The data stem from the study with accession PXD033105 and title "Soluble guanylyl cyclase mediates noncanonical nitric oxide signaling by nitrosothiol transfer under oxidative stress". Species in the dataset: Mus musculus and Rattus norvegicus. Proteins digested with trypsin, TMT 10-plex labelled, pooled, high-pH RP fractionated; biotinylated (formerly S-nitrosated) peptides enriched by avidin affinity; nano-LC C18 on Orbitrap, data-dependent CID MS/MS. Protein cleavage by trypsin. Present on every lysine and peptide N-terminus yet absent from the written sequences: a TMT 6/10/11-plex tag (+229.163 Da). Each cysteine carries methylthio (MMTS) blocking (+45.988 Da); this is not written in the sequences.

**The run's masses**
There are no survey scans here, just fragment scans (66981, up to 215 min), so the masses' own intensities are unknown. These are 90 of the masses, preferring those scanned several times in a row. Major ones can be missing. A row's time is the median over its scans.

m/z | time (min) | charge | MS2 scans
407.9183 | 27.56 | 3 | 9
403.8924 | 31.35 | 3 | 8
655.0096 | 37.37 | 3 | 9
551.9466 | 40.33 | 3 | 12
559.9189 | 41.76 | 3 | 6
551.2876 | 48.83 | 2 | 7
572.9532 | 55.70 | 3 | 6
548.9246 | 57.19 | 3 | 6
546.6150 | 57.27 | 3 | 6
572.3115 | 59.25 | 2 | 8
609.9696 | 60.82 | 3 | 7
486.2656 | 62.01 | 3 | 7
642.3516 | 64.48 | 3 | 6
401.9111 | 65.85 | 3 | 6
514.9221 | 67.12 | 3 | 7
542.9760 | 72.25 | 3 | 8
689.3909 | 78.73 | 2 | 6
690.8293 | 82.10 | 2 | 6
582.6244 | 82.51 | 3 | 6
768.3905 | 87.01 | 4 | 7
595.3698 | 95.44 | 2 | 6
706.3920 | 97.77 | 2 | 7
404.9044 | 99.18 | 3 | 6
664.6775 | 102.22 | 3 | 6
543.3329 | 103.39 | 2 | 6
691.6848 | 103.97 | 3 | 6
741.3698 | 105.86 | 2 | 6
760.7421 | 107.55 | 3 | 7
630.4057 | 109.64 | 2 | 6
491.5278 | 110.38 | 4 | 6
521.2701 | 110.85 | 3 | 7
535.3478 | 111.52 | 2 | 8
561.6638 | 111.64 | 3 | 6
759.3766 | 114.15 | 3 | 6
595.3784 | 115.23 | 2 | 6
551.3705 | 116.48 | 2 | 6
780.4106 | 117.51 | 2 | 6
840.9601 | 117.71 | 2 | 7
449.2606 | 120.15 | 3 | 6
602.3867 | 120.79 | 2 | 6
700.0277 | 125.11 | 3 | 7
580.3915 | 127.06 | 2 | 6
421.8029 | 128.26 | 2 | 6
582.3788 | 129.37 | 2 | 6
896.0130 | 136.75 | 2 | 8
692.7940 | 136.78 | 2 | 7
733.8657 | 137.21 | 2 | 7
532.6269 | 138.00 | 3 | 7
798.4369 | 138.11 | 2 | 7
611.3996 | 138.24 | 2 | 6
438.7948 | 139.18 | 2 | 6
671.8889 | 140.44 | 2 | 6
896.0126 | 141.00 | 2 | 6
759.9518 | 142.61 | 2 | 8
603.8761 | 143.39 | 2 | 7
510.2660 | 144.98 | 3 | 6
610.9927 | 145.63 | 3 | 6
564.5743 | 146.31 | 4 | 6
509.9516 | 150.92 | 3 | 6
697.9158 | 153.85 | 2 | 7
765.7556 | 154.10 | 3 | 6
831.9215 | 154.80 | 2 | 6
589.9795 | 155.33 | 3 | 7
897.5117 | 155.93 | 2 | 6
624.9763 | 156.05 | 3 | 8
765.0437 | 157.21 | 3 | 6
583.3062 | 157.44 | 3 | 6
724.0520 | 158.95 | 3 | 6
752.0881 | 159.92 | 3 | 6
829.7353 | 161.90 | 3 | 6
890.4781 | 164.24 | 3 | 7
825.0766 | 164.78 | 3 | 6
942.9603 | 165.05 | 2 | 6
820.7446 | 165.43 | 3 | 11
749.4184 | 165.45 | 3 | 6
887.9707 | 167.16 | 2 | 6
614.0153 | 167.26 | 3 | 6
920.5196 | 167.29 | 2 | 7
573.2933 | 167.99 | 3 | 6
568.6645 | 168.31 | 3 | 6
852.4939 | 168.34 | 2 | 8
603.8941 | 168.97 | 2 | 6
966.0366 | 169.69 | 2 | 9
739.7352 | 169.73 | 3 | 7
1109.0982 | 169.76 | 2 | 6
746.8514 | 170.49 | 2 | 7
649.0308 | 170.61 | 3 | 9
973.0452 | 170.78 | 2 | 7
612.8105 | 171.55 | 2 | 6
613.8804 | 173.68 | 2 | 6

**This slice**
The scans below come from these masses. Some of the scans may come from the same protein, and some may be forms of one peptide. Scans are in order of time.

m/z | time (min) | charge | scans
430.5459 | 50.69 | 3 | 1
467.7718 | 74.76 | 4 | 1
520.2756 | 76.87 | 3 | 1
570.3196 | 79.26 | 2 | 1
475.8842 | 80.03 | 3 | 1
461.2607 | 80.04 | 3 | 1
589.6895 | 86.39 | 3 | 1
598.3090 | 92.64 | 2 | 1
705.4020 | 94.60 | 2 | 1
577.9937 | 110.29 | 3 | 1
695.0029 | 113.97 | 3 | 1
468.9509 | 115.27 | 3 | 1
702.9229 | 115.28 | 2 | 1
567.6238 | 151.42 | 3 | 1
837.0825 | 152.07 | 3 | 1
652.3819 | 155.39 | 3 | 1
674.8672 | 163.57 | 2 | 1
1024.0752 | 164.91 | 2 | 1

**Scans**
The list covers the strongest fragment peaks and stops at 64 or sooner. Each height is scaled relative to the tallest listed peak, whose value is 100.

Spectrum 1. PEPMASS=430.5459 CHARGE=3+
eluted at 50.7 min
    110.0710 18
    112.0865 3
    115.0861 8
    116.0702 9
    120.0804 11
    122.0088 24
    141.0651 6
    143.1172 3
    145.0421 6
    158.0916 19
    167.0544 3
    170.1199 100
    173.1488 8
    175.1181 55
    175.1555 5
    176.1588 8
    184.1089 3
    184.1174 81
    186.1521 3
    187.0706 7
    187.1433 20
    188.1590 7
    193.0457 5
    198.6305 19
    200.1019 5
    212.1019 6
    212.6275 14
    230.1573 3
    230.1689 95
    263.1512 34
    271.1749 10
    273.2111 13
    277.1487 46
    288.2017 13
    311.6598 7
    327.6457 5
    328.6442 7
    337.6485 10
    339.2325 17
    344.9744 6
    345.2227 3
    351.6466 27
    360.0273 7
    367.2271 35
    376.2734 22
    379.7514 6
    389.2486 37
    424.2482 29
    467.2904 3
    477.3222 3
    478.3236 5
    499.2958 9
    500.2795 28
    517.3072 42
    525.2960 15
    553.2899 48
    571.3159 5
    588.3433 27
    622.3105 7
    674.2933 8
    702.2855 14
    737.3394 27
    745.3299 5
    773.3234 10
Proposed sequence: HGECAQTIR - very high
Ion assignments:
    110.0710 18 immonium H
    112.0865 3 immonium R-NH3
    115.0861 8 ?
    116.0702 9 ?
    120.0804 11 ?
    122.0088 24 ?
    141.0651 6 ?
    143.1172 3 ?
    145.0421 6 ?
    158.0916 19 y1-NH3
    167.0544 3 ?
    170.1199 100 ?
    173.1488 8 ?
    175.1181 55 y1
    175.1555 5 ?
    176.1588 8 ?
    184.1089 3 ?
    184.1174 81 b1 2+
    186.1521 3 ?
    187.0706 7 GE internal
    187.1433 20 ?
    188.1590 7 ?
    193.0457 5 ?
    198.6305 19 ?
    200.1019 5 AQ internal
    212.1019 6 ?
    212.6275 14 b2 2+
    230.1573 3 ?
    230.1689 95 whole tag
    263.1512 34 ?
    271.1749 10 y2-NH3
    273.2111 13 ?
    277.1487 46 b3 2+
    288.2017 13 y2
    311.6598 7 ?
    327.6457 5 ?
    328.6442 7 ?
    337.6485 10 ?
    339.2325 17 a1
    344.9744 6 ?
    345.2227 3 ?
    351.6466 27 b4 2+
    360.0273 7 ?
    367.2271 35 b1
    376.2734 22 ?
    379.7514 6 ?
    389.2486 37 y3
    424.2482 29 b2
    467.2904 3 ?
    477.3222 3 ?
    478.3236 5 ?
    499.2958 9 y4-H2O
    500.2795 28 y4-NH3
    517.3072 42 y4
    525.2960 15 a3
    553.2899 48 b3
    571.3159 5 y5-NH3
    588.3433 27 y5
    622.3105 7 ?
    674.2933 8 a4
    702.2855 14 b4
    737.3394 27 y6
    745.3299 5 a5
    773.3234 10 b5

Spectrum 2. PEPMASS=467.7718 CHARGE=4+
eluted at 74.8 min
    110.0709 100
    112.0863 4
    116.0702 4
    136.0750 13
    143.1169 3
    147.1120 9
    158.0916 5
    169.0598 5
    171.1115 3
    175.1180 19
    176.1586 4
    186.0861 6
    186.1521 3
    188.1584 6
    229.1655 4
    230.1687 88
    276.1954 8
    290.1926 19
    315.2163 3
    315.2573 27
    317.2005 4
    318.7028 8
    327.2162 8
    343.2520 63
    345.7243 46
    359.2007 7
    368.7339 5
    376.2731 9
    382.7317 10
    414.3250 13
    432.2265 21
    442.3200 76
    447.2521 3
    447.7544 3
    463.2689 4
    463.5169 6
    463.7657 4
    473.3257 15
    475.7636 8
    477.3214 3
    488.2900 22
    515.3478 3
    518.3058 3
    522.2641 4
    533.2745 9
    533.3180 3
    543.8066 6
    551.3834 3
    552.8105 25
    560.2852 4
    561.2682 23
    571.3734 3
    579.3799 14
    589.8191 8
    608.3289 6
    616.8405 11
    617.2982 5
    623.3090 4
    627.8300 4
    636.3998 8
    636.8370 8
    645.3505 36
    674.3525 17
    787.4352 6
Proposed sequence: LVHGQEGLDSAKR - very high
Ion assignments:
    110.0709 100 immonium H
    112.0863 4 immonium R-NH3
    116.0702 4 ?
    136.0750 13 ?
    143.1169 3 GL-CO internal
    147.1120 9 ?
    158.0916 5 y1-NH3
    169.0598 5 ?
    171.1115 3 GL internal
    175.1180 19 y1
    176.1586 4 ?
    186.0861 6 GQ internal
    186.1521 3 ?
    188.1584 6 ?
    229.1655 4 ?
    230.1687 88 whole tag
    276.1954 8 ?
    290.1926 19 b3 2+
    315.2163 3 ?
    315.2573 27 a1
    317.2005 4 ?
    318.7028 8 b4 2+
    327.2162 8 ?
    343.2520 63 b1
    345.7243 46 y4 2+
    359.2007 7 ?
    368.7339 5 ?
    376.2731 9 ?
    382.7317 10 b5 2+
    414.3250 13 a2
    432.2265 21 ?
    442.3200 76 b2
    447.2521 3 b6 2+
    447.7544 3 b6 2+ M+1
    463.2689 4 parent-H2O 4+
    463.5169 6 parent-NH3 4+
    463.7657 4 parent-NH3 4+ M+1
    473.3257 15 ?
    475.7636 8 b7 2+
    477.3214 3 ?
    488.2900 22 y7 2+
    515.3478 3 y2-NH3
    518.3058 3 ?
    522.2641 4 ?
    533.2745 9 ?
    533.3180 3 ?
    543.8066 6 y8-H2O 2+
    551.3834 3 a3
    552.8105 25 y8 2+
    560.2852 4 ?
    561.2682 23 ?
    571.3734 3 ?
    579.3799 14 b3
    589.8191 8 b9 2+
    608.3289 6 y9-NH3 2+
    616.8405 11 y9 2+
    617.2982 5 ?
    623.3090 4 ?
    627.8300 4 ?
    636.3998 8 b4
    636.8370 8 y10-NH3 2+
    645.3505 36 y10 2+
    674.3525 17 ?
    787.4352 6 ?

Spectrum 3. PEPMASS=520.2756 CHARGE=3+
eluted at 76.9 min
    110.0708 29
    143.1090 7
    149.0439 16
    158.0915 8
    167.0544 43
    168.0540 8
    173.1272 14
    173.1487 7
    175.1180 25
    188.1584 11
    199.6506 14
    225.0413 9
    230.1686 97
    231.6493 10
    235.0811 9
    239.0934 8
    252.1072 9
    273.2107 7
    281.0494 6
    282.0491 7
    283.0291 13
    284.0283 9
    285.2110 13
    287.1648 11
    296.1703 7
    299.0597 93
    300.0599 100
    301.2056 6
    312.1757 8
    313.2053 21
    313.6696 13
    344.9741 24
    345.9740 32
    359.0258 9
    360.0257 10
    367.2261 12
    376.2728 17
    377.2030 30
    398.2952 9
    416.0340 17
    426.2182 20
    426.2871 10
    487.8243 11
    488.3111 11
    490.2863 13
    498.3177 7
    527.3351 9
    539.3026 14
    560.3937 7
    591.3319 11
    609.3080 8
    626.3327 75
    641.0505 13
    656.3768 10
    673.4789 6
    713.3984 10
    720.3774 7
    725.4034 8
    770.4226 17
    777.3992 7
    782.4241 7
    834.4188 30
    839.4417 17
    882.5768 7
Proposed sequence: M(ox)ITEGGVSINHR - very high
Ion assignments:
    110.0708 29 immonium H
    143.1090 7 ?
    149.0439 16 ?
    158.0915 8 y1-NH3
    167.0544 43 ?
    168.0540 8 ?
    173.1272 14 ?
    173.1487 7 ?
    175.1180 25 y1
    188.1584 11 ?
    199.6506 14 ?
    225.0413 9 ?
    230.1686 97 whole tag
    231.6493 10 ?
    235.0811 9 ?
    239.0934 8 ?
    252.1072 9 ?
    273.2107 7 ?
    281.0494 6 ?
    282.0491 7 ?
    283.0291 13 ?
    284.0283 9 ?
    285.2110 13 ?
    287.1648 11 ?
    296.1703 7 ?
    299.0597 93 ?
    300.0599 100 ?
    301.2056 6 ?
    312.1757 8 y2
    313.2053 21 ?
    313.6696 13 y5 2+
    344.9741 24 ?
    345.9740 32 ?
    359.0258 9 ?
    360.0257 10 ?
    367.2261 12 ?
    376.2728 17 ?
    377.2030 30 b1
    398.2952 9 ?
    416.0340 17 ?
    426.2182 20 y3
    426.2871 10 b2-CH4SO
    487.8243 11 ?
    488.3111 11 ?
    490.2863 13 b2
    498.3177 7 ?
    527.3351 9 b3-CH4SO
    539.3026 14 y4
    560.3937 7 ?
    591.3319 11 b3
    609.3080 8 y5-NH3
    626.3327 75 y5
    641.0505 13 ?
    656.3768 10 b4-CH4SO
    673.4789 6 ?
    713.3984 10 b5-CH4SO
    720.3774 7 b4
    725.4034 8 y6
    770.4226 17 b6-CH4SO
    777.3992 7 b5
    782.4241 7 y7
    834.4188 30 b6
    839.4417 17 y8
    882.5768 7 ?

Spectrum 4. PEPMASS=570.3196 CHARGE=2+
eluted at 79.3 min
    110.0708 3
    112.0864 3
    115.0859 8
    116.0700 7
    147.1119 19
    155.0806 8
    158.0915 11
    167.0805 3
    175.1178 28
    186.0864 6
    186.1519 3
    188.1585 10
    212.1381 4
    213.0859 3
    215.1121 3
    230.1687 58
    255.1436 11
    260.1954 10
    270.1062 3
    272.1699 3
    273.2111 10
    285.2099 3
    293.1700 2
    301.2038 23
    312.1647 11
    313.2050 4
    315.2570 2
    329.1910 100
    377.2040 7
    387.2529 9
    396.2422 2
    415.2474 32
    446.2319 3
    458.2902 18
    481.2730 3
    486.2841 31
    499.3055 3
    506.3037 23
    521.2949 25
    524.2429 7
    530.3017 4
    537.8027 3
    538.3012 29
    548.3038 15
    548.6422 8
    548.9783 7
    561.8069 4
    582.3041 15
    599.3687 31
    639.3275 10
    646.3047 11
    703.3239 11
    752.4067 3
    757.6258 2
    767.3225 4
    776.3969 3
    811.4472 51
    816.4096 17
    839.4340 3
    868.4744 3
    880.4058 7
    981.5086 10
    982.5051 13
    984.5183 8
Proposed sequence: ANAIPDGPR - very high
Ion assignments:
    110.0708 3 ?
    112.0864 3 immonium R-NH3
    115.0859 8 ?
    116.0700 7 ?
    147.1119 19 ?
    155.0806 8 GP internal
    158.0915 11 y1-NH3
    167.0805 3 ?
    175.1178 28 y1
    186.0864 6 NA internal
    186.1519 3 ?
    188.1585 10 ?
    212.1381 4 ?
    213.0859 3 PD internal
    215.1121 3 ?
    230.1687 58 whole tag
    255.1436 11 y2-NH3
    260.1954 10 ?
    270.1062 3 PDG internal
    272.1699 3 y2
    273.2111 10 a1
    285.2099 3 ?
    293.1700 2 ?
    301.2038 23 b1
    312.1647 11 y3-NH3
    313.2050 4 ?
    315.2570 2 ?
    329.1910 100 y3
    377.2040 7 ?
    387.2529 9 a2
    396.2422 2 ?
    415.2474 32 b2
    446.2319 3 ?
    458.2902 18 a3
    481.2730 3 ?
    486.2841 31 b3
    499.3055 3 ?
    506.3037 23 ?
    521.2949 25 ?
    524.2429 7 y5-NH3
    530.3017 4 ?
    537.8027 3 ?
    538.3012 29 ?
    548.3038 15 ?
    548.6422 8 ?
    548.9783 7 ?
    561.8069 4 parent-NH3 2+
    582.3041 15 ?
    599.3687 31 b4
    639.3275 10 ?
    646.3047 11 ?
    703.3239 11 ?
    752.4067 3 ?
    757.6258 2 ?
    767.3225 4 ?
    776.3969 3 ?
    811.4472 51 b6
    816.4096 17 ?
    839.4340 3 y8
    868.4744 3 b7
    880.4058 7 ?
    981.5086 10 ?
    982.5051 13 ?
    984.5183 8 ?

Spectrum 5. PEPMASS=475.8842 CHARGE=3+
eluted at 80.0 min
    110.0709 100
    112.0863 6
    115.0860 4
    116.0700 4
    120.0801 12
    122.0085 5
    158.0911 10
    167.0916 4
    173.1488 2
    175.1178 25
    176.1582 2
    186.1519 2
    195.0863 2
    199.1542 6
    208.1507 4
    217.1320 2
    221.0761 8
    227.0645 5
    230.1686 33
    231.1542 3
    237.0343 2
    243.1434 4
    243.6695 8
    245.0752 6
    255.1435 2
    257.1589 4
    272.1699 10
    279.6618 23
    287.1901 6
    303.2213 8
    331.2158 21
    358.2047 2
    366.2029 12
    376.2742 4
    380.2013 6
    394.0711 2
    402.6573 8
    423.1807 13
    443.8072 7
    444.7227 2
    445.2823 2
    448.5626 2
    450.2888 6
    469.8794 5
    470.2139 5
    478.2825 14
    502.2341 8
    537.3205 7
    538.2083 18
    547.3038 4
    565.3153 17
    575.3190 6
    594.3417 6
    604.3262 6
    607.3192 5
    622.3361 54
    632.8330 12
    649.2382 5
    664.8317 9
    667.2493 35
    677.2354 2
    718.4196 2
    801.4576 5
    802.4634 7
Proposed sequence: TFSGHEDCVR - very high
Ion assignments:
    110.0709 100 immonium H
    112.0863 6 immonium R-NH3
    115.0860 4 ?
    116.0700 4 ?
    120.0801 12 immonium F
    122.0085 5 ?
    158.0911 10 y1-NH3
    167.0916 4 GH-CO internal
    173.1488 2 ?
    175.1178 25 y1
    176.1582 2 ?
    186.1519 2 ?
    195.0863 2 GH internal
    199.1542 6 ?
    208.1507 4 ?
    217.1320 2 ?
    221.0761 8 ?
    227.0645 5 ED-H2O internal
    230.1686 33 whole tag
    231.1542 3 ?
    237.0343 2 ?
    243.1434 4 ?
    243.6695 8 ?
    245.0752 6 ED internal
    255.1435 2 ?
    257.1589 4 y2-NH3
    272.1699 10 ?
    279.6618 23 ?
    287.1901 6 ?
    303.2213 8 a1
    331.2158 21 b1
    358.2047 2 ?
    366.2029 12 ?
    376.2742 4 ?
    380.2013 6 b5 2+
    394.0711 2 EDC internal
    402.6573 8 y6 2+
    423.1807 13 y3
    443.8072 7 ?
    444.7227 2 b6 2+
    445.2823 2 ?
    448.5626 2 ?
    450.2888 6 a2
    469.8794 5 parent-H2O 3+
    470.2139 5 parent-H2O 3+ M+1
    478.2825 14 b2
    502.2341 8 b7 2+
    537.3205 7 a3
    538.2083 18 y4
    547.3038 4 b3-H2O
    565.3153 17 b3
    575.3190 6 ?
    594.3417 6 a4
    604.3262 6 b4-H2O
    607.3192 5 ?
    622.3361 54 b4
    632.8330 12 ?
    649.2382 5 y5-H2O
    664.8317 9 ?
    667.2493 35 y5
    677.2354 2 ?
    718.4196 2 ?
    801.4576 5 ?
    802.4634 7 ?

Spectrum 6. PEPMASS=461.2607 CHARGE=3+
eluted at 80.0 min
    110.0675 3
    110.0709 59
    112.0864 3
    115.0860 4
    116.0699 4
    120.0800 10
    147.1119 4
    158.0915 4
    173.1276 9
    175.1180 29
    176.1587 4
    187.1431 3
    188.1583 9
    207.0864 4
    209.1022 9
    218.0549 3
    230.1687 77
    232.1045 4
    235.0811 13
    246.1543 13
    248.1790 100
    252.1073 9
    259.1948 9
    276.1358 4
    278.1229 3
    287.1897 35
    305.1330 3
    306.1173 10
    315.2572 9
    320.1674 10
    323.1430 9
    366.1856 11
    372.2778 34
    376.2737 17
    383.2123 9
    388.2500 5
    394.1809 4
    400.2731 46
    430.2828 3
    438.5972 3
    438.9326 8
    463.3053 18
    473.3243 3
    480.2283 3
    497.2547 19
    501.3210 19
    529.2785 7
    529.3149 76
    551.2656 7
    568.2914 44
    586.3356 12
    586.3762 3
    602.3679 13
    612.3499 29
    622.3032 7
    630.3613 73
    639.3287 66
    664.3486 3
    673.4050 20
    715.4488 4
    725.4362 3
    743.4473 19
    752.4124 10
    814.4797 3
Proposed sequence: GLETLAANHAR - very high
Ion assignments:
    110.0675 3 ?
    110.0709 59 immonium H
    112.0864 3 immonium R-NH3
    115.0860 4 ?
    116.0699 4 ?
    120.0800 10 ?
    147.1119 4 ?
    158.0915 4 y1-NH3
    173.1276 9 ?
    175.1180 29 y1
    176.1587 4 ?
    187.1431 3 ?
    188.1583 9 ?
    207.0864 4 ?
    209.1022 9 HA internal
    218.0549 3 ?
    230.1687 77 whole tag
    232.1045 4 ?
    235.0811 13 ?
    246.1543 13 y2
    248.1790 100 ?
    252.1073 9 NH internal
    259.1948 9 a1
    276.1358 4 y5-NH3 2+
    278.1229 3 ?
    287.1897 35 b1
    305.1330 3 ?
    306.1173 10 ?
    315.2572 9 ?
    320.1674 10 y6 2+
    323.1430 9 ANH internal
    366.1856 11 y3-NH3
    372.2778 34 a2
    376.2737 17 ?
    383.2123 9 y3
    388.2500 5 ?
    394.1809 4 AANH internal
    400.2731 46 b2
    430.2828 3 ?
    438.5972 3 ?
    438.9326 8 ?
    463.3053 18 ?
    473.3243 3 ?
    480.2283 3 y4-NH3
    497.2547 19 y4
    501.3210 19 a3
    529.2785 7 ?
    529.3149 76 b3
    551.2656 7 y5-NH3
    568.2914 44 y5
    586.3356 12 ?
    586.3762 3 ?
    602.3679 13 a4
    612.3499 29 b4-H2O
    622.3032 7 y6-NH3
    630.3613 73 b4
    639.3287 66 y6
    664.3486 3 ?
    673.4050 20 ?
    715.4488 4 a5
    725.4362 3 b5-H2O
    743.4473 19 b5
    752.4124 10 y7
    814.4797 3 b6

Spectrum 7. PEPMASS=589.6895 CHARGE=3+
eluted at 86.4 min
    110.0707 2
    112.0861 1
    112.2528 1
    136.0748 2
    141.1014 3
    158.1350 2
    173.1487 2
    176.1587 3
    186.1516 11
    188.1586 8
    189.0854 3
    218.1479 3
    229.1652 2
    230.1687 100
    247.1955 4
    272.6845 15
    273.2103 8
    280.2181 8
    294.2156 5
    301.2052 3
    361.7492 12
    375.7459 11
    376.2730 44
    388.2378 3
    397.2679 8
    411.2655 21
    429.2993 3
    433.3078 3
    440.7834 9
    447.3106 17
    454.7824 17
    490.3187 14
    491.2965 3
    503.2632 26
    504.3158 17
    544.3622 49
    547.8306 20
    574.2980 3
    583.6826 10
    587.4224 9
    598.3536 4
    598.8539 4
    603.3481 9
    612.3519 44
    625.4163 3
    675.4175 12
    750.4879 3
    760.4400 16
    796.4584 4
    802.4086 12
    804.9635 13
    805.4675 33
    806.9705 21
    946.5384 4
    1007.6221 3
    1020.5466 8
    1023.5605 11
Proposed sequence: KYASVSEPAK - very high
Ion assignments:
    110.0707 2 ?
    112.0861 1 ?
    112.2528 1 ?
    136.0748 2 immonium Y
    141.1014 3 ?
    158.1350 2 ?
    173.1487 2 ?
    176.1587 3 ?
    186.1516 11 ?
    188.1586 8 ?
    189.0854 3 ?
    218.1479 3 ?
    229.1652 2 ?
    230.1687 100 whole tag
    247.1955 4 ?
    272.6845 15 y3 2+
    273.2103 8 ?
    280.2181 8 ?
    294.2156 5 b1 2+
    301.2052 3 ?
    361.7492 12 ?
    375.7459 11 b2 2+
    376.2730 44 y1
    388.2378 3 ?
    397.2679 8 ?
    411.2655 21 b3 2+
    429.2993 3 y2-H2O
    433.3078 3 ?
    440.7834 9 ?
    447.3106 17 y2
    454.7824 17 b4 2+
    490.3187 14 ?
    491.2965 3 ?
    503.2632 26 ?
    504.3158 17 b5 2+
    544.3622 49 y3
    547.8306 20 b6 2+
    574.2980 3 ?
    583.6826 10 parent-H2O 3+
    587.4224 9 b1
    598.3536 4 ?
    598.8539 4 ?
    603.3481 9 b7-H2O 2+
    612.3519 44 b7 2+
    625.4163 3 ?
    675.4175 12 ?
    750.4879 3 b2
    760.4400 16 y5
    796.4584 4 ?
    802.4086 12 ?
    804.9635 13 ?
    805.4675 33 ?
    806.9705 21 ?
    946.5384 4 y7
    1007.6221 3 b5
    1020.5466 8 ?
    1023.5605 11 ?

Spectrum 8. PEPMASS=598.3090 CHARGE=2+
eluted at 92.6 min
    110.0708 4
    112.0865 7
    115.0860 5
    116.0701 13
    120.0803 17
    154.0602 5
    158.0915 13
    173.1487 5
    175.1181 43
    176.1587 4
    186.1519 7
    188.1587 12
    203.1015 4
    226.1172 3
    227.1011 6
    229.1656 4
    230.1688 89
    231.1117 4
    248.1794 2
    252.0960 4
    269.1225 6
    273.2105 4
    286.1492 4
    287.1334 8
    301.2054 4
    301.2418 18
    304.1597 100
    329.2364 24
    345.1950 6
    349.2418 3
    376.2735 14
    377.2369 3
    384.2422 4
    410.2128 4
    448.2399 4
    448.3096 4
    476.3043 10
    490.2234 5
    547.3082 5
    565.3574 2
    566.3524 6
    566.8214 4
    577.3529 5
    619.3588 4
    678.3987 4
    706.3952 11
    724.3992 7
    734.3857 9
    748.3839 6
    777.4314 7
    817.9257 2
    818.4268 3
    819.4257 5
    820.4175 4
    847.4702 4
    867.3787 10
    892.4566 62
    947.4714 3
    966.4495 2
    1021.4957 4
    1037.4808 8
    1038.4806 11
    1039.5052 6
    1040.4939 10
Proposed sequence: VFTEADER - very high
Ion assignments:
    110.0708 4 ?
    112.0865 7 immonium R-NH3
    115.0860 5 ?
    116.0701 13 ?
    120.0803 17 immonium F
    154.0602 5 ?
    158.0915 13 y1-NH3
    173.1487 5 ?
    175.1181 43 y1
    176.1587 4 ?
    186.1519 7 ?
    188.1587 12 ?
    203.1015 4 ?
    226.1172 3 ?
    227.1011 6 ?
    229.1656 4 ?
    230.1688 89 whole tag
    231.1117 4 ?
    248.1794 2 ?
    252.0960 4 ?
    269.1225 6 ?
    273.2105 4 ?
    286.1492 4 y2-H2O
    287.1334 8 y2-NH3
    301.2054 4 ?
    301.2418 18 a1
    304.1597 100 y2
    329.2364 24 b1
    345.1950 6 ?
    349.2418 3 ?
    376.2735 14 ?
    377.2369 3 ?
    384.2422 4 ?
    410.2128 4 ?
    448.2399 4 ?
    448.3096 4 a2
    476.3043 10 b2
    490.2234 5 y4
    547.3082 5 ?
    565.3574 2 ?
    566.3524 6 ?
    566.8214 4 ?
    577.3529 5 b3
    619.3588 4 ?
    678.3987 4 a4
    706.3952 11 b4
    724.3992 7 ?
    734.3857 9 ?
    748.3839 6 ?
    777.4314 7 b5
    817.9257 2 ?
    818.4268 3 ?
    819.4257 5 ?
    820.4175 4 ?
    847.4702 4 ?
    867.3787 10 y7
    892.4566 62 b6
    947.4714 3 ?
    966.4495 2 ?
    1021.4957 4 b7
    1037.4808 8 ?
    1038.4806 11 ?
    1039.5052 6 ?
    1040.4939 10 ?

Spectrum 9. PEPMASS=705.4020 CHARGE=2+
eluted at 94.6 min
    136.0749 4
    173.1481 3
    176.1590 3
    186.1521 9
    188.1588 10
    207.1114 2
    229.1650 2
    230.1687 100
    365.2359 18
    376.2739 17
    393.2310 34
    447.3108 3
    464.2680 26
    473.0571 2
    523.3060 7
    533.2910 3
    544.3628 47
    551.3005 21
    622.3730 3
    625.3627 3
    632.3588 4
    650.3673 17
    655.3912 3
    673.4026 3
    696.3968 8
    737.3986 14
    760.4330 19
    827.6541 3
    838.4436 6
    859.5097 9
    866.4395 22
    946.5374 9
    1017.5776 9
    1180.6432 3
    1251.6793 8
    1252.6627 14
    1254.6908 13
Relative to scan 7, the neutral mass is about 357.26 Da lighter. Recurring here: scan 7's y1, y2, y3, y5 and y7. Shifted by that mass: scan 7's b2 to 393.2310 (b1 here), b5 to 650.3673 (b4 here).
Proposed sequence: YASVSEPAK - very high
Ion assignments:
    136.0749 4 immonium Y
    173.1481 3 ?
    176.1590 3 ?
    186.1521 9 ?
    188.1588 10 ?
    207.1114 2 ?
    229.1650 2 ?
    230.1687 100 whole tag
    365.2359 18 a1
    376.2739 17 y1
    393.2310 34 b1
    447.3108 3 y2
    464.2680 26 b2
    473.0571 2 ?
    523.3060 7 a3
    533.2910 3 b3-H2O
    544.3628 47 y3
    551.3005 21 b3
    622.3730 3 a4
    625.3627 3 ?
    632.3588 4 b4-H2O
    650.3673 17 b4
    655.3912 3 y4-H2O
    673.4026 3 y4
    696.3968 8 parent-H2O 2+
    737.3986 14 b5
    760.4330 19 y5
    827.6541 3 ?
    838.4436 6 a6
    859.5097 9 y6
    866.4395 22 b6
    946.5374 9 y7
    1017.5776 9 y8
    1180.6432 3 ?
    1251.6793 8 ?
    1252.6627 14 ?
    1254.6908 13 ?

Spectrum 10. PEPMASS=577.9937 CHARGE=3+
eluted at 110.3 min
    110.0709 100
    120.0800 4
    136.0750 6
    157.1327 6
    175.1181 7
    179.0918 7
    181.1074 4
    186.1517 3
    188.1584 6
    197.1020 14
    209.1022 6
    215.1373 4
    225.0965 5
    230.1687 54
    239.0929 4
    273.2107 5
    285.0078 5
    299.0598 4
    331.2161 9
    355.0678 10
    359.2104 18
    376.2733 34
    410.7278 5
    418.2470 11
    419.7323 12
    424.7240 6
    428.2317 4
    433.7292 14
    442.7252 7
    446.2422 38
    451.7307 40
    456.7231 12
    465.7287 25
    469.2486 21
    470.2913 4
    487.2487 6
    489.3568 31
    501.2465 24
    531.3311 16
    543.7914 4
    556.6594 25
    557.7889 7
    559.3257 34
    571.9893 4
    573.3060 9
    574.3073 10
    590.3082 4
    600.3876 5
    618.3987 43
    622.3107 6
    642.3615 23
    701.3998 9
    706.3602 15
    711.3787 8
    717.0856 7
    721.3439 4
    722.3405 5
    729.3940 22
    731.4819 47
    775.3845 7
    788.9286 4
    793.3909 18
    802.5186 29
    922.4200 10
Proposed sequence: ESLM(ox)SHAIELK - very high
Ion assignments:
    110.0709 100 immonium H
    120.0800 4 ?
    136.0750 6 ?
    157.1327 6 ?
    175.1181 7 ?
    179.0918 7 ?
    181.1074 4 HA-CO internal
    186.1517 3 ?
    188.1584 6 ?
    197.1020 14 SH-CO internal
    209.1022 6 HA internal
    215.1373 4 ?
    225.0965 5 SH internal
    230.1687 54 whole tag
    239.0929 4 ?
    273.2107 5 ?
    285.0078 5 ?
    299.0598 4 ?
    331.2161 9 a1
    355.0678 10 ?
    359.2104 18 b1
    376.2733 34 y1
    410.7278 5 ?
    418.2470 11 a2
    419.7323 12 ?
    424.7240 6 ?
    428.2317 4 b2-H2O
    433.7292 14 ?
    442.7252 7 ?
    446.2422 38 b2
    451.7307 40 ?
    456.7231 12 b6-H2O 2+
    465.7287 25 b6 2+
    469.2486 21 ?
    470.2913 4 y6 2+
    487.2487 6 ?
    489.3568 31 y2
    501.2465 24 b7 2+
    531.3311 16 a3
    543.7914 4 ?
    556.6594 25 parent-CH4SO 3+
    557.7889 7 b8 2+
    559.3257 34 b3
    571.9893 4 parent-H2O 3+
    573.3060 9 ?
    574.3073 10 ?
    590.3082 4 ?
    600.3876 5 y3-H2O
    618.3987 43 y3
    622.3107 6 b9 2+
    642.3615 23 b4-CH4SO
    701.3998 9 ?
    706.3602 15 b4
    711.3787 8 ?
    717.0856 7 ?
    721.3439 4 ?
    722.3405 5 ?
    729.3940 22 b5-CH4SO
    731.4819 47 y4
    775.3845 7 b5-H2O
    788.9286 4 ?
    793.3909 18 b5
    802.5186 29 y5
    922.4200 10 ?

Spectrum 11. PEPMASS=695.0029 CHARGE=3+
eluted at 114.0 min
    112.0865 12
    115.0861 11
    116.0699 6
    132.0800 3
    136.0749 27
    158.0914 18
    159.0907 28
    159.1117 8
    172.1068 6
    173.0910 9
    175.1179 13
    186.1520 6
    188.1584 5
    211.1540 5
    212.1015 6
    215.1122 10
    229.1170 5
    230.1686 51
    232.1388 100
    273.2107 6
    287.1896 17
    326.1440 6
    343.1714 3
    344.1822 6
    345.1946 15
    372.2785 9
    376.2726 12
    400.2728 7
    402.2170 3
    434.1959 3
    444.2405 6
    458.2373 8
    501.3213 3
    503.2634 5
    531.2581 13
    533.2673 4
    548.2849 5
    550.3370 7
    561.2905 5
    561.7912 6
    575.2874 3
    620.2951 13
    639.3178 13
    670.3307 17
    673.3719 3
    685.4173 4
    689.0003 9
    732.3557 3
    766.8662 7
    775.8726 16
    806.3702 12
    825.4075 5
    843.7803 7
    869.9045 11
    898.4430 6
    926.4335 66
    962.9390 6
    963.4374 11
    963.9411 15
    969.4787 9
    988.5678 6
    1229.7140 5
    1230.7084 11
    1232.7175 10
Proposed sequence: DGERVEAYQWSVSDGR - very high
Ion assignments:
    112.0865 12 immonium R-NH3
    115.0861 11 ?
    116.0699 6 ?
    132.0800 3 ?
    136.0749 27 immonium Y
    158.0914 18 y1-NH3
    159.0907 28 immonium W
    159.1117 8 ?
    172.1068 6 ?
    173.0910 9 ?
    175.1179 13 y1
    186.1520 6 ?
    188.1584 5 ?
    211.1540 5 ?
    212.1015 6 ?
    215.1122 10 y2-NH3
    229.1170 5 VE internal
    230.1686 51 whole tag
    232.1388 100 y2
    273.2107 6 ?
    287.1896 17 ?
    326.1440 6 ?
    343.1714 3 GER internal
    344.1822 6 b4 2+
    345.1946 15 b1
    372.2785 9 ?
    376.2726 12 ?
    400.2728 7 ?
    402.2170 3 b2
    434.1959 3 y4
    444.2405 6 ?
    458.2373 8 b6 2+
    501.3213 3 ?
    503.2634 5 a3
    531.2581 13 b3
    533.2673 4 y5
    548.2849 5 ?
    550.3370 7 ?
    561.2905 5 ?
    561.7912 6 ?
    575.2874 3 b8 2+
    620.2951 13 y6
    639.3178 13 b9 2+
    670.3307 17 b4-NH3
    673.3719 3 ?
    685.4173 4 ?
    689.0003 9 parent-H2O 3+
    732.3557 3 b10 2+
    766.8662 7 b11-H2O 2+
    775.8726 16 b11 2+
    806.3702 12 y7
    825.4075 5 b12 2+
    843.7803 7 ?
    869.9045 11 y15 2+
    898.4430 6 b6-NH3
    926.4335 66 b14 2+
    962.9390 6 ?
    963.4374 11 ?
    963.9411 15 ?
    969.4787 9 b7-NH3
    988.5678 6 ?
    1229.7140 5 ?
    1230.7084 11 ?
    1232.7175 10 ?

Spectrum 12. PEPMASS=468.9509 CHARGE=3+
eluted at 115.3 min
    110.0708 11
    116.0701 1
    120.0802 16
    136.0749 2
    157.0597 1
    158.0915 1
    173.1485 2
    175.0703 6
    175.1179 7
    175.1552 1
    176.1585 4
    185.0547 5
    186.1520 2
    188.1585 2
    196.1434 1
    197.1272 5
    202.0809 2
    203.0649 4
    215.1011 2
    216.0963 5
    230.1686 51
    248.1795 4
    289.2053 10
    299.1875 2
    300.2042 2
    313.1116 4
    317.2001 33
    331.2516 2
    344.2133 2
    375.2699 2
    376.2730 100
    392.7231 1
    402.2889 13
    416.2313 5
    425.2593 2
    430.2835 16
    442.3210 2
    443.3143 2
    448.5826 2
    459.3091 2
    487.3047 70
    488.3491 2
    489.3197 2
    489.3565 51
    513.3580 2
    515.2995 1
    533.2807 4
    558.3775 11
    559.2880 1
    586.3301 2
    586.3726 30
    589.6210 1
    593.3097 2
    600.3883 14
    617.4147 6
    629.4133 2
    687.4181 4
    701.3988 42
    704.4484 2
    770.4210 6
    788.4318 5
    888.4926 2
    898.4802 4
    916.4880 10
Proposed sequence: SLGVDSQIK - very high
Ion assignments:
    110.0708 11 ?
    116.0701 1 ?
    120.0802 16 ?
    136.0749 2 ?
    157.0597 1 ?
    158.0915 1 ?
    173.1485 2 ?
    175.0703 6 DS-CO internal
    175.1179 7 ?
    175.1552 1 ?
    176.1585 4 ?
    185.0547 5 DS-H2O internal
    186.1520 2 ?
    188.1585 2 ?
    196.1434 1 ?
    197.1272 5 ?
    202.0809 2 ?
    203.0649 4 DS internal
    215.1011 2 VD internal
    216.0963 5 SQ internal
    230.1686 51 whole tag
    248.1795 4 ?
    289.2053 10 a1
    299.1875 2 ?
    300.2042 2 ?
    313.1116 4 ?
    317.2001 33 b1
    331.2516 2 ?
    344.2133 2 y4-NH3 2+
    375.2699 2 ?
    376.2730 100 y1
    392.7231 1 ?
    402.2889 13 a2
    416.2313 5 ?
    425.2593 2 ?
    430.2835 16 b2
    442.3210 2 ?
    443.3143 2 ?
    448.5826 2 ?
    459.3091 2 a3
    487.3047 70 b3
    488.3491 2 ?
    489.3197 2 ?
    489.3565 51 y2
    513.3580 2 ?
    515.2995 1 ?
    533.2807 4 ?
    558.3775 11 a4
    559.2880 1 ?
    586.3301 2 ?
    586.3726 30 b4
    589.6210 1 ?
    593.3097 2 ?
    600.3883 14 y3-NH3
    617.4147 6 y3
    629.4133 2 ?
    687.4181 4 y4-NH3
    701.3988 42 b5
    704.4484 2 y4
    770.4210 6 b6-H2O
    788.4318 5 b6
    888.4926 2 a7
    898.4802 4 b7-H2O
    916.4880 10 b7

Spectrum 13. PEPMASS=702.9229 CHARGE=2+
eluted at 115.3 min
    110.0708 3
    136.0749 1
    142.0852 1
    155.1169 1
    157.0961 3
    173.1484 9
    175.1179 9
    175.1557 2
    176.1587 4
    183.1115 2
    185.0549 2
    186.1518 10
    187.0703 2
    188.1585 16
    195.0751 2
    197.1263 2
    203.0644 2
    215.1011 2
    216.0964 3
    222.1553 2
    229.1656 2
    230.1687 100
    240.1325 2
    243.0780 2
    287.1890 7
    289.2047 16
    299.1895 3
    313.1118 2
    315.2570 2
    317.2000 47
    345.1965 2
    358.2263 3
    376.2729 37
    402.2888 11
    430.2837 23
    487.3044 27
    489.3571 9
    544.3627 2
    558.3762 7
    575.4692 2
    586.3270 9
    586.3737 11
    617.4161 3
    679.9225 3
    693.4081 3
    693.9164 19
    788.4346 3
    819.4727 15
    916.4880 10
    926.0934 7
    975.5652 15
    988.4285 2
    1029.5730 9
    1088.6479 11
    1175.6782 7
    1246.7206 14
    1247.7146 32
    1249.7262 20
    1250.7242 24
The same neutral mass as scan 12, at another charge and at about the same time. The peaks in common include scan 12's b2, b3, b4, b6, b7, y1, y2 and y3.
Proposed sequence: SLGVDSQIK - very high
Ion assignments:
    110.0708 3 ?
    136.0749 1 ?
    142.0852 1 ?
    155.1169 1 ?
    157.0961 3 GV internal
    173.1484 9 ?
    175.1179 9 ?
    175.1557 2 ?
    176.1587 4 ?
    183.1115 2 ?
    185.0549 2 DS-H2O internal
    186.1518 10 ?
    187.0703 2 ?
    188.1585 16 ?
    195.0751 2 ?
    197.1263 2 ?
    203.0644 2 DS internal
    215.1011 2 VD internal
    216.0964 3 SQ internal
    222.1553 2 ?
    229.1656 2 ?
    230.1687 100 whole tag
    240.1325 2 ?
    243.0780 2 ?
    287.1890 7 ?
    289.2047 16 a1
    299.1895 3 ?
    313.1118 2 ?
    315.2570 2 ?
    317.2000 47 b1
    345.1965 2 ?
    358.2263 3 ?
    376.2729 37 y1
    402.2888 11 a2
    430.2837 23 b2
    487.3044 27 b3
    489.3571 9 y2
    544.3627 2 ?
    558.3762 7 a4
    575.4692 2 ?
    586.3270 9 ?
    586.3737 11 b4
    617.4161 3 y3
    679.9225 3 ?
    693.4081 3 ?
    693.9164 19 parent-H2O 2+
    788.4346 3 b6
    819.4727 15 y5
    916.4880 10 b7
    926.0934 7 ?
    975.5652 15 y7
    988.4285 2 ?
    1029.5730 9 b8
    1088.6479 11 y8
    1175.6782 7 ?
    1246.7206 14 ?
    1247.7146 32 ?
    1249.7262 20 ?
    1250.7242 24 ?

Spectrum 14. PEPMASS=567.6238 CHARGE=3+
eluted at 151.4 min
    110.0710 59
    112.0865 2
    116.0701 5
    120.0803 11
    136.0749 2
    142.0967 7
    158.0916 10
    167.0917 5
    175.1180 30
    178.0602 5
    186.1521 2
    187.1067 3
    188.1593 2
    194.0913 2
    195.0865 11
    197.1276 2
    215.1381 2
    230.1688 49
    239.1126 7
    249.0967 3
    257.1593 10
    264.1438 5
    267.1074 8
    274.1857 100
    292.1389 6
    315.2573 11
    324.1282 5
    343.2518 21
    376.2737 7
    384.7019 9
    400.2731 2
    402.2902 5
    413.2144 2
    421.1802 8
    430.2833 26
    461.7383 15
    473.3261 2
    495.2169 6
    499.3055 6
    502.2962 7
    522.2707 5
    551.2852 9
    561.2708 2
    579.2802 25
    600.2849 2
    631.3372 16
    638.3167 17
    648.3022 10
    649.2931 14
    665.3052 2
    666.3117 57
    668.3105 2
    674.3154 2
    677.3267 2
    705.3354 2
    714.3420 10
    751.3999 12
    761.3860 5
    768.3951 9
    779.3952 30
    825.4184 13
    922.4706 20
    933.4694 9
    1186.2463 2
Proposed sequence: LSCSLPGHELDVR - very high
Ion assignments:
    110.0710 59 immonium H
    112.0865 2 immonium R-NH3
    116.0701 5 ?
    120.0803 11 ?
    136.0749 2 ?
    142.0967 7 ?
    158.0916 10 y1-NH3
    167.0917 5 GH-CO internal
    175.1180 30 y1
    178.0602 5 ?
    186.1521 2 ?
    187.1067 3 ?
    188.1593 2 ?
    194.0913 2 ?
    195.0865 11 GH internal
    197.1276 2 ?
    215.1381 2 ?
    230.1688 49 whole tag
    239.1126 7 HE-CO internal
    249.0967 3 HE-H2O internal
    257.1593 10 y2-NH3
    264.1438 5 ?
    267.1074 8 HE internal
    274.1857 100 y2
    292.1389 6 PGH internal
    315.2573 11 a1
    324.1282 5 GHE internal
    343.2518 21 b1
    376.2737 7 ?
    384.7019 9 y6 2+
    400.2731 2 ?
    402.2902 5 a2
    413.2144 2 y7 2+
    421.1802 8 PGHE internal
    430.2833 26 b2
    461.7383 15 y8 2+
    473.3261 2 ?
    495.2169 6 HELD internal
    499.3055 6 ?
    502.2962 7 y4
    522.2707 5 ?
    551.2852 9 a3
    561.2708 2 b3-H2O
    579.2802 25 b3
    600.2849 2 b9 2+
    631.3372 16 y5
    638.3167 17 a4
    648.3022 10 b4-H2O
    649.2931 14 PGHELD internal
    665.3052 2 ?
    666.3117 57 b4
    668.3105 2 ?
    674.3154 2 ?
    677.3267 2 ?
    705.3354 2 b11-H2O 2+
    714.3420 10 b11 2+
    751.3999 12 a5
    761.3860 5 b5-H2O
    768.3951 9 y6
    779.3952 30 b5
    825.4184 13 y7
    922.4706 20 y8
    933.4694 9 b7
    1186.2463 2 ?

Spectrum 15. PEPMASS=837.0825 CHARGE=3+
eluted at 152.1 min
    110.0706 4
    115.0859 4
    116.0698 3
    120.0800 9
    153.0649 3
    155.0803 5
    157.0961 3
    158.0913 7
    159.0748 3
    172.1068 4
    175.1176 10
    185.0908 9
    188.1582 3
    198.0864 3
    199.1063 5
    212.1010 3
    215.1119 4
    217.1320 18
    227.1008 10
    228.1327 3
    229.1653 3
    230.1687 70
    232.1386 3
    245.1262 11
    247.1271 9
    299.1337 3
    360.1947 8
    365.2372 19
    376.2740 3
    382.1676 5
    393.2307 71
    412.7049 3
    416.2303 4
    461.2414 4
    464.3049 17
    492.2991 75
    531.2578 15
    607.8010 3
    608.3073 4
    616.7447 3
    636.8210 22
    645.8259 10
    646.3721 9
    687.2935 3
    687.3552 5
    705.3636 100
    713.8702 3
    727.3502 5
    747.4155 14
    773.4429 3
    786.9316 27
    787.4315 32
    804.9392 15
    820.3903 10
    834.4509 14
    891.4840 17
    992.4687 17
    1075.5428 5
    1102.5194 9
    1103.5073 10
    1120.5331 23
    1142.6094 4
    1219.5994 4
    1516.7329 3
Proposed sequence: YVPGTSGPSNTVQTADPFTGAGR - very high
Ion assignments:
    110.0706 4 ?
    115.0859 4 ?
    116.0698 3 ?
    120.0800 9 immonium F
    153.0649 3 ?
    155.0803 5 PG internal
    157.0961 3 PS-CO internal
    158.0913 7 y1-NH3
    159.0748 3 GT internal
    172.1068 4 ?
    175.1176 10 y1
    185.0908 9 PS internal
    188.1582 3 ?
    198.0864 3 ?
    199.1063 5 ?
    212.1010 3 ?
    215.1119 4 y2-NH3
    217.1320 18 PF-CO internal
    227.1008 10 ?
    228.1327 3 VQ internal
    229.1653 3 ?
    230.1687 70 whole tag
    232.1386 3 y2
    245.1262 11 PF internal
    247.1271 9 ?
    299.1337 3 PSN internal
    360.1947 8 y4
    365.2372 19 a1
    376.2740 3 ?
    382.1676 5 ?
    393.2307 71 b1
    412.7049 3 ?
    416.2303 4 ?
    461.2414 4 y5
    464.3049 17 a2
    492.2991 75 b2
    531.2578 15 ?
    607.8010 3 ?
    608.3073 4 y6
    616.7447 3 ?
    636.8210 22 ?
    645.8259 10 ?
    646.3721 9 b4
    687.2935 3 ?
    687.3552 5 y7-H2O
    705.3636 100 y7
    713.8702 3 ?
    727.3502 5 ?
    747.4155 14 b5
    773.4429 3 ?
    786.9316 27 ?
    787.4315 32 ?
    804.9392 15 ?
    820.3903 10 y8
    834.4509 14 b6
    891.4840 17 ?
    992.4687 17 y10
    1075.5428 5 b9
    1102.5194 9 y11-H2O
    1103.5073 10 y11-NH3
    1120.5331 23 y11
    1142.6094 4 ?
    1219.5994 4 y12
    1516.7329 3 ?

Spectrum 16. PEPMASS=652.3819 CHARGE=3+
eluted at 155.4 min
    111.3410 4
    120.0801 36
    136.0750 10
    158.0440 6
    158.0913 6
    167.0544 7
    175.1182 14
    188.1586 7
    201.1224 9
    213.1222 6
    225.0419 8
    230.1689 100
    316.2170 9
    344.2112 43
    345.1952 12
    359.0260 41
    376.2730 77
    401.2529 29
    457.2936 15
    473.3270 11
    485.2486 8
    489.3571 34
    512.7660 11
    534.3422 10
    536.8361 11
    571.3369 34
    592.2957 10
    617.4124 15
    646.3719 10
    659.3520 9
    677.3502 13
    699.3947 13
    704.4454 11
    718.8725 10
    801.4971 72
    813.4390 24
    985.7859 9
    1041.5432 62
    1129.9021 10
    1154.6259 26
Proposed sequence: NLNQNLDLPSQIK - very high
Ion assignments:
    111.3410 4 ?
    120.0801 36 ?
    136.0750 10 ?
    158.0440 6 ?
    158.0913 6 ?
    167.0544 7 ?
    175.1182 14 ?
    188.1586 7 ?
    201.1224 9 ?
    213.1222 6 ?
    225.0419 8 ?
    230.1689 100 whole tag
    316.2170 9 a1
    344.2112 43 b1
    345.1952 12 ?
    359.0260 41 ?
    376.2730 77 y1
    401.2529 29 y5 2+
    457.2936 15 b2
    473.3270 11 ?
    485.2486 8 ?
    489.3571 34 y2
    512.7660 11 ?
    534.3422 10 ?
    536.8361 11 ?
    571.3369 34 b3
    592.2957 10 ?
    617.4124 15 y3
    646.3719 10 parent-H2O 3+
    659.3520 9 ?
    677.3502 13 ?
    699.3947 13 b4
    704.4454 11 y4
    718.8725 10 ?
    801.4971 72 y5
    813.4390 24 b5
    985.7859 9 ?
    1041.5432 62 b7
    1129.9021 10 ?
    1154.6259 26 b8

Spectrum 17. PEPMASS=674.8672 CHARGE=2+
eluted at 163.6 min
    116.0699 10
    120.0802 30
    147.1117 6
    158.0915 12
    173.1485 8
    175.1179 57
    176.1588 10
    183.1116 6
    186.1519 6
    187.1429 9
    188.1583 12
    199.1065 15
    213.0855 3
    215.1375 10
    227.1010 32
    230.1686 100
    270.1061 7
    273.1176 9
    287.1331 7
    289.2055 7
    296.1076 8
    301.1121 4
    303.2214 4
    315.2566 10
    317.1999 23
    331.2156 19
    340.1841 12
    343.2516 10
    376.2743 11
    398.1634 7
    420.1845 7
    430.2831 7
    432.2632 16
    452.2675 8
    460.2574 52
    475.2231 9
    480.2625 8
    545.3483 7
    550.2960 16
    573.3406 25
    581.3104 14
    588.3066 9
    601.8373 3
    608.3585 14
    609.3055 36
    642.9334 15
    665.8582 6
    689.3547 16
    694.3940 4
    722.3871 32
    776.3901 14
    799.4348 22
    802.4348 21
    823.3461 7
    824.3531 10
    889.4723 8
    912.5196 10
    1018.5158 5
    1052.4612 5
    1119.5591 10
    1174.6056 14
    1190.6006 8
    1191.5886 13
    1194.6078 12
Proposed sequence: TELPELFDR - very high
Ion assignments:
    116.0699 10 ?
    120.0802 30 immonium F
    147.1117 6 ?
    158.0915 12 y1-NH3
    173.1485 8 ?
    175.1179 57 y1
    176.1588 10 ?
    183.1116 6 ?
    186.1519 6 ?
    187.1429 9 ?
    188.1583 12 ?
    199.1065 15 ?
    213.0855 3 ?
    215.1375 10 ?
    227.1010 32 ?
    230.1686 100 whole tag
    270.1061 7 ?
    273.1176 9 y2-NH3
    287.1331 7 ?
    289.2055 7 ?
    296.1076 8 ?
    301.1121 4 ?
    303.2214 4 a1
    315.2566 10 ?
    317.1999 23 ?
    331.2156 19 b1
    340.1841 12 ELP internal
    343.2516 10 ?
    376.2743 11 ?
    398.1634 7 ?
    420.1845 7 y3-NH3
    430.2831 7 ?
    432.2632 16 a2
    452.2675 8 ?
    460.2574 52 b2
    475.2231 9 ?
    480.2625 8 ?
    545.3483 7 a3
    550.2960 16 y4
    573.3406 25 b3
    581.3104 14 ?
    588.3066 9 ?
    601.8373 3 ?
    608.3585 14 ?
    609.3055 36 ?
    642.9334 15 ?
    665.8582 6 parent-H2O 2+
    689.3547 16 ?
    694.3940 4 ?
    722.3871 32 ?
    776.3901 14 y6
    799.4348 22 b5
    802.4348 21 ?
    823.3461 7 ?
    824.3531 10 ?
    889.4723 8 y7
    912.5196 10 b6
    1018.5158 5 y8
    1052.4612 5 ?
    1119.5591 10 ?
    1174.6056 14 b8
    1190.6006 8 ?
    1191.5886 13 ?
    1194.6078 12 ?

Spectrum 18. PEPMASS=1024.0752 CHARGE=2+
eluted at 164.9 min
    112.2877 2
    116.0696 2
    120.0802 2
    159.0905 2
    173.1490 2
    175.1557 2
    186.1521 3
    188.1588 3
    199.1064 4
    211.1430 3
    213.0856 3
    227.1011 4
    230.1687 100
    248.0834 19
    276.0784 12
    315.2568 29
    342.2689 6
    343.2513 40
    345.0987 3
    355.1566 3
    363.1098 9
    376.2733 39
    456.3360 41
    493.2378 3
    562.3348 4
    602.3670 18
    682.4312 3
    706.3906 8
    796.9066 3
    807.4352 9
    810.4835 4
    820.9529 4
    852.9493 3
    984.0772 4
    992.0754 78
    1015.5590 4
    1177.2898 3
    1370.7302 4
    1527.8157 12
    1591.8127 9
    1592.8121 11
Proposed sequence: ILPEQGLM(ox)LTGSADK - very high
Ion assignments:
    112.2877 2 ?
    116.0696 2 ?
    120.0802 2 ?
    159.0905 2 ?
    173.1490 2 ?
    175.1557 2 ?
    186.1521 3 ?
    188.1588 3 ?
    199.1064 4 ?
    211.1430 3 ?
    213.0856 3 ?
    227.1011 4 ?
    230.1687 100 whole tag
    248.0834 19 ?
    276.0784 12 ?
    315.2568 29 a1
    342.2689 6 ?
    343.2513 40 b1
    345.0987 3 ?
    355.1566 3 PEQ internal
    363.1098 9 ?
    376.2733 39 y1
    456.3360 41 b2
    493.2378 3 ?
    562.3348 4 y3
    602.3670 18 ?
    682.4312 3 b4
    706.3906 8 y5
    796.9066 3 ?
    807.4352 9 y6
    810.4835 4 b5
    820.9529 4 y14-CH4SO 2+
    852.9493 3 y14 2+
    984.0772 4 ?
    992.0754 78 parent-CH4SO 2+
    1015.5590 4 parent-NH3 2+
    1177.2898 3 ?
    1370.7302 4 ?
    1527.8157 12 y13-CH4SO
    1591.8127 9 y13
    1592.8121 11 y13 M+1

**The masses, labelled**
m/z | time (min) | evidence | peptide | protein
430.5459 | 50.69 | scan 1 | HGECAQTIR | Plaa
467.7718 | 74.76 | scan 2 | LVHGQEGLDSAKR | Yars2
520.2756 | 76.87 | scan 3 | M(ox)ITEGGVSINHR | Yars2
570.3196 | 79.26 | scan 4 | ANAIPDGPR | Yars2
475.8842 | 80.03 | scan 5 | TFSGHEDCVR | Plaa
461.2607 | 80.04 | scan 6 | GLETLAANHAR | Yars2
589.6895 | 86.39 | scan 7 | KYASVSEPAK | Plaa
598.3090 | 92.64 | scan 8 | VFTEADER | Plaa
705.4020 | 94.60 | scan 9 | YASVSEPAK | Plaa
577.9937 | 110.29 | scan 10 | ESLM(ox)SHAIELK | Plaa
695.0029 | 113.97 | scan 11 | DGERVEAYQWSVSDGR | Plaa
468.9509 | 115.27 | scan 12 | SLGVDSQIK | Plaa
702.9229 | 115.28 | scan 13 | SLGVDSQIK | Plaa
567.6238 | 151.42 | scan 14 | LSCSLPGHELDVR | Plaa
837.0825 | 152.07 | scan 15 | YVPGTSGPSNTVQTADPFTGAGR | Plaa
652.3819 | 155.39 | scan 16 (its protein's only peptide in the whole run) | NLNQNLDLPSQIK | Zfp37 (rests on one peptide)
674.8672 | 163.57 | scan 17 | TELPELFDR | Yars2
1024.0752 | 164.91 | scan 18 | ILPEQGLM(ox)LTGSADK | Plaa

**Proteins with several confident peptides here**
- Scans 1, 5, 7, 8, 9, 10, 11, 12, 13, 14, 15 and 18: 11 peptides of Phospholipase A-2-activating protein (Plaa, P54319, Rattus norvegicus). These scans cover residues 10-22, 159-173, 186-195, 260-268, 296-303, 358-373, 477-499, 681-691 and 765-783 of its 795 residues.
- Scans 2, 3, 4, 6 and 17: 5 peptides of Tyrosine--tRNA ligase, mitochondrial (Yars2, Q5I0L3, Rattus norvegicus). These scans cover residues 53-61, 141-151, 350-362, 410-418 and 422-433 of its 471 residues.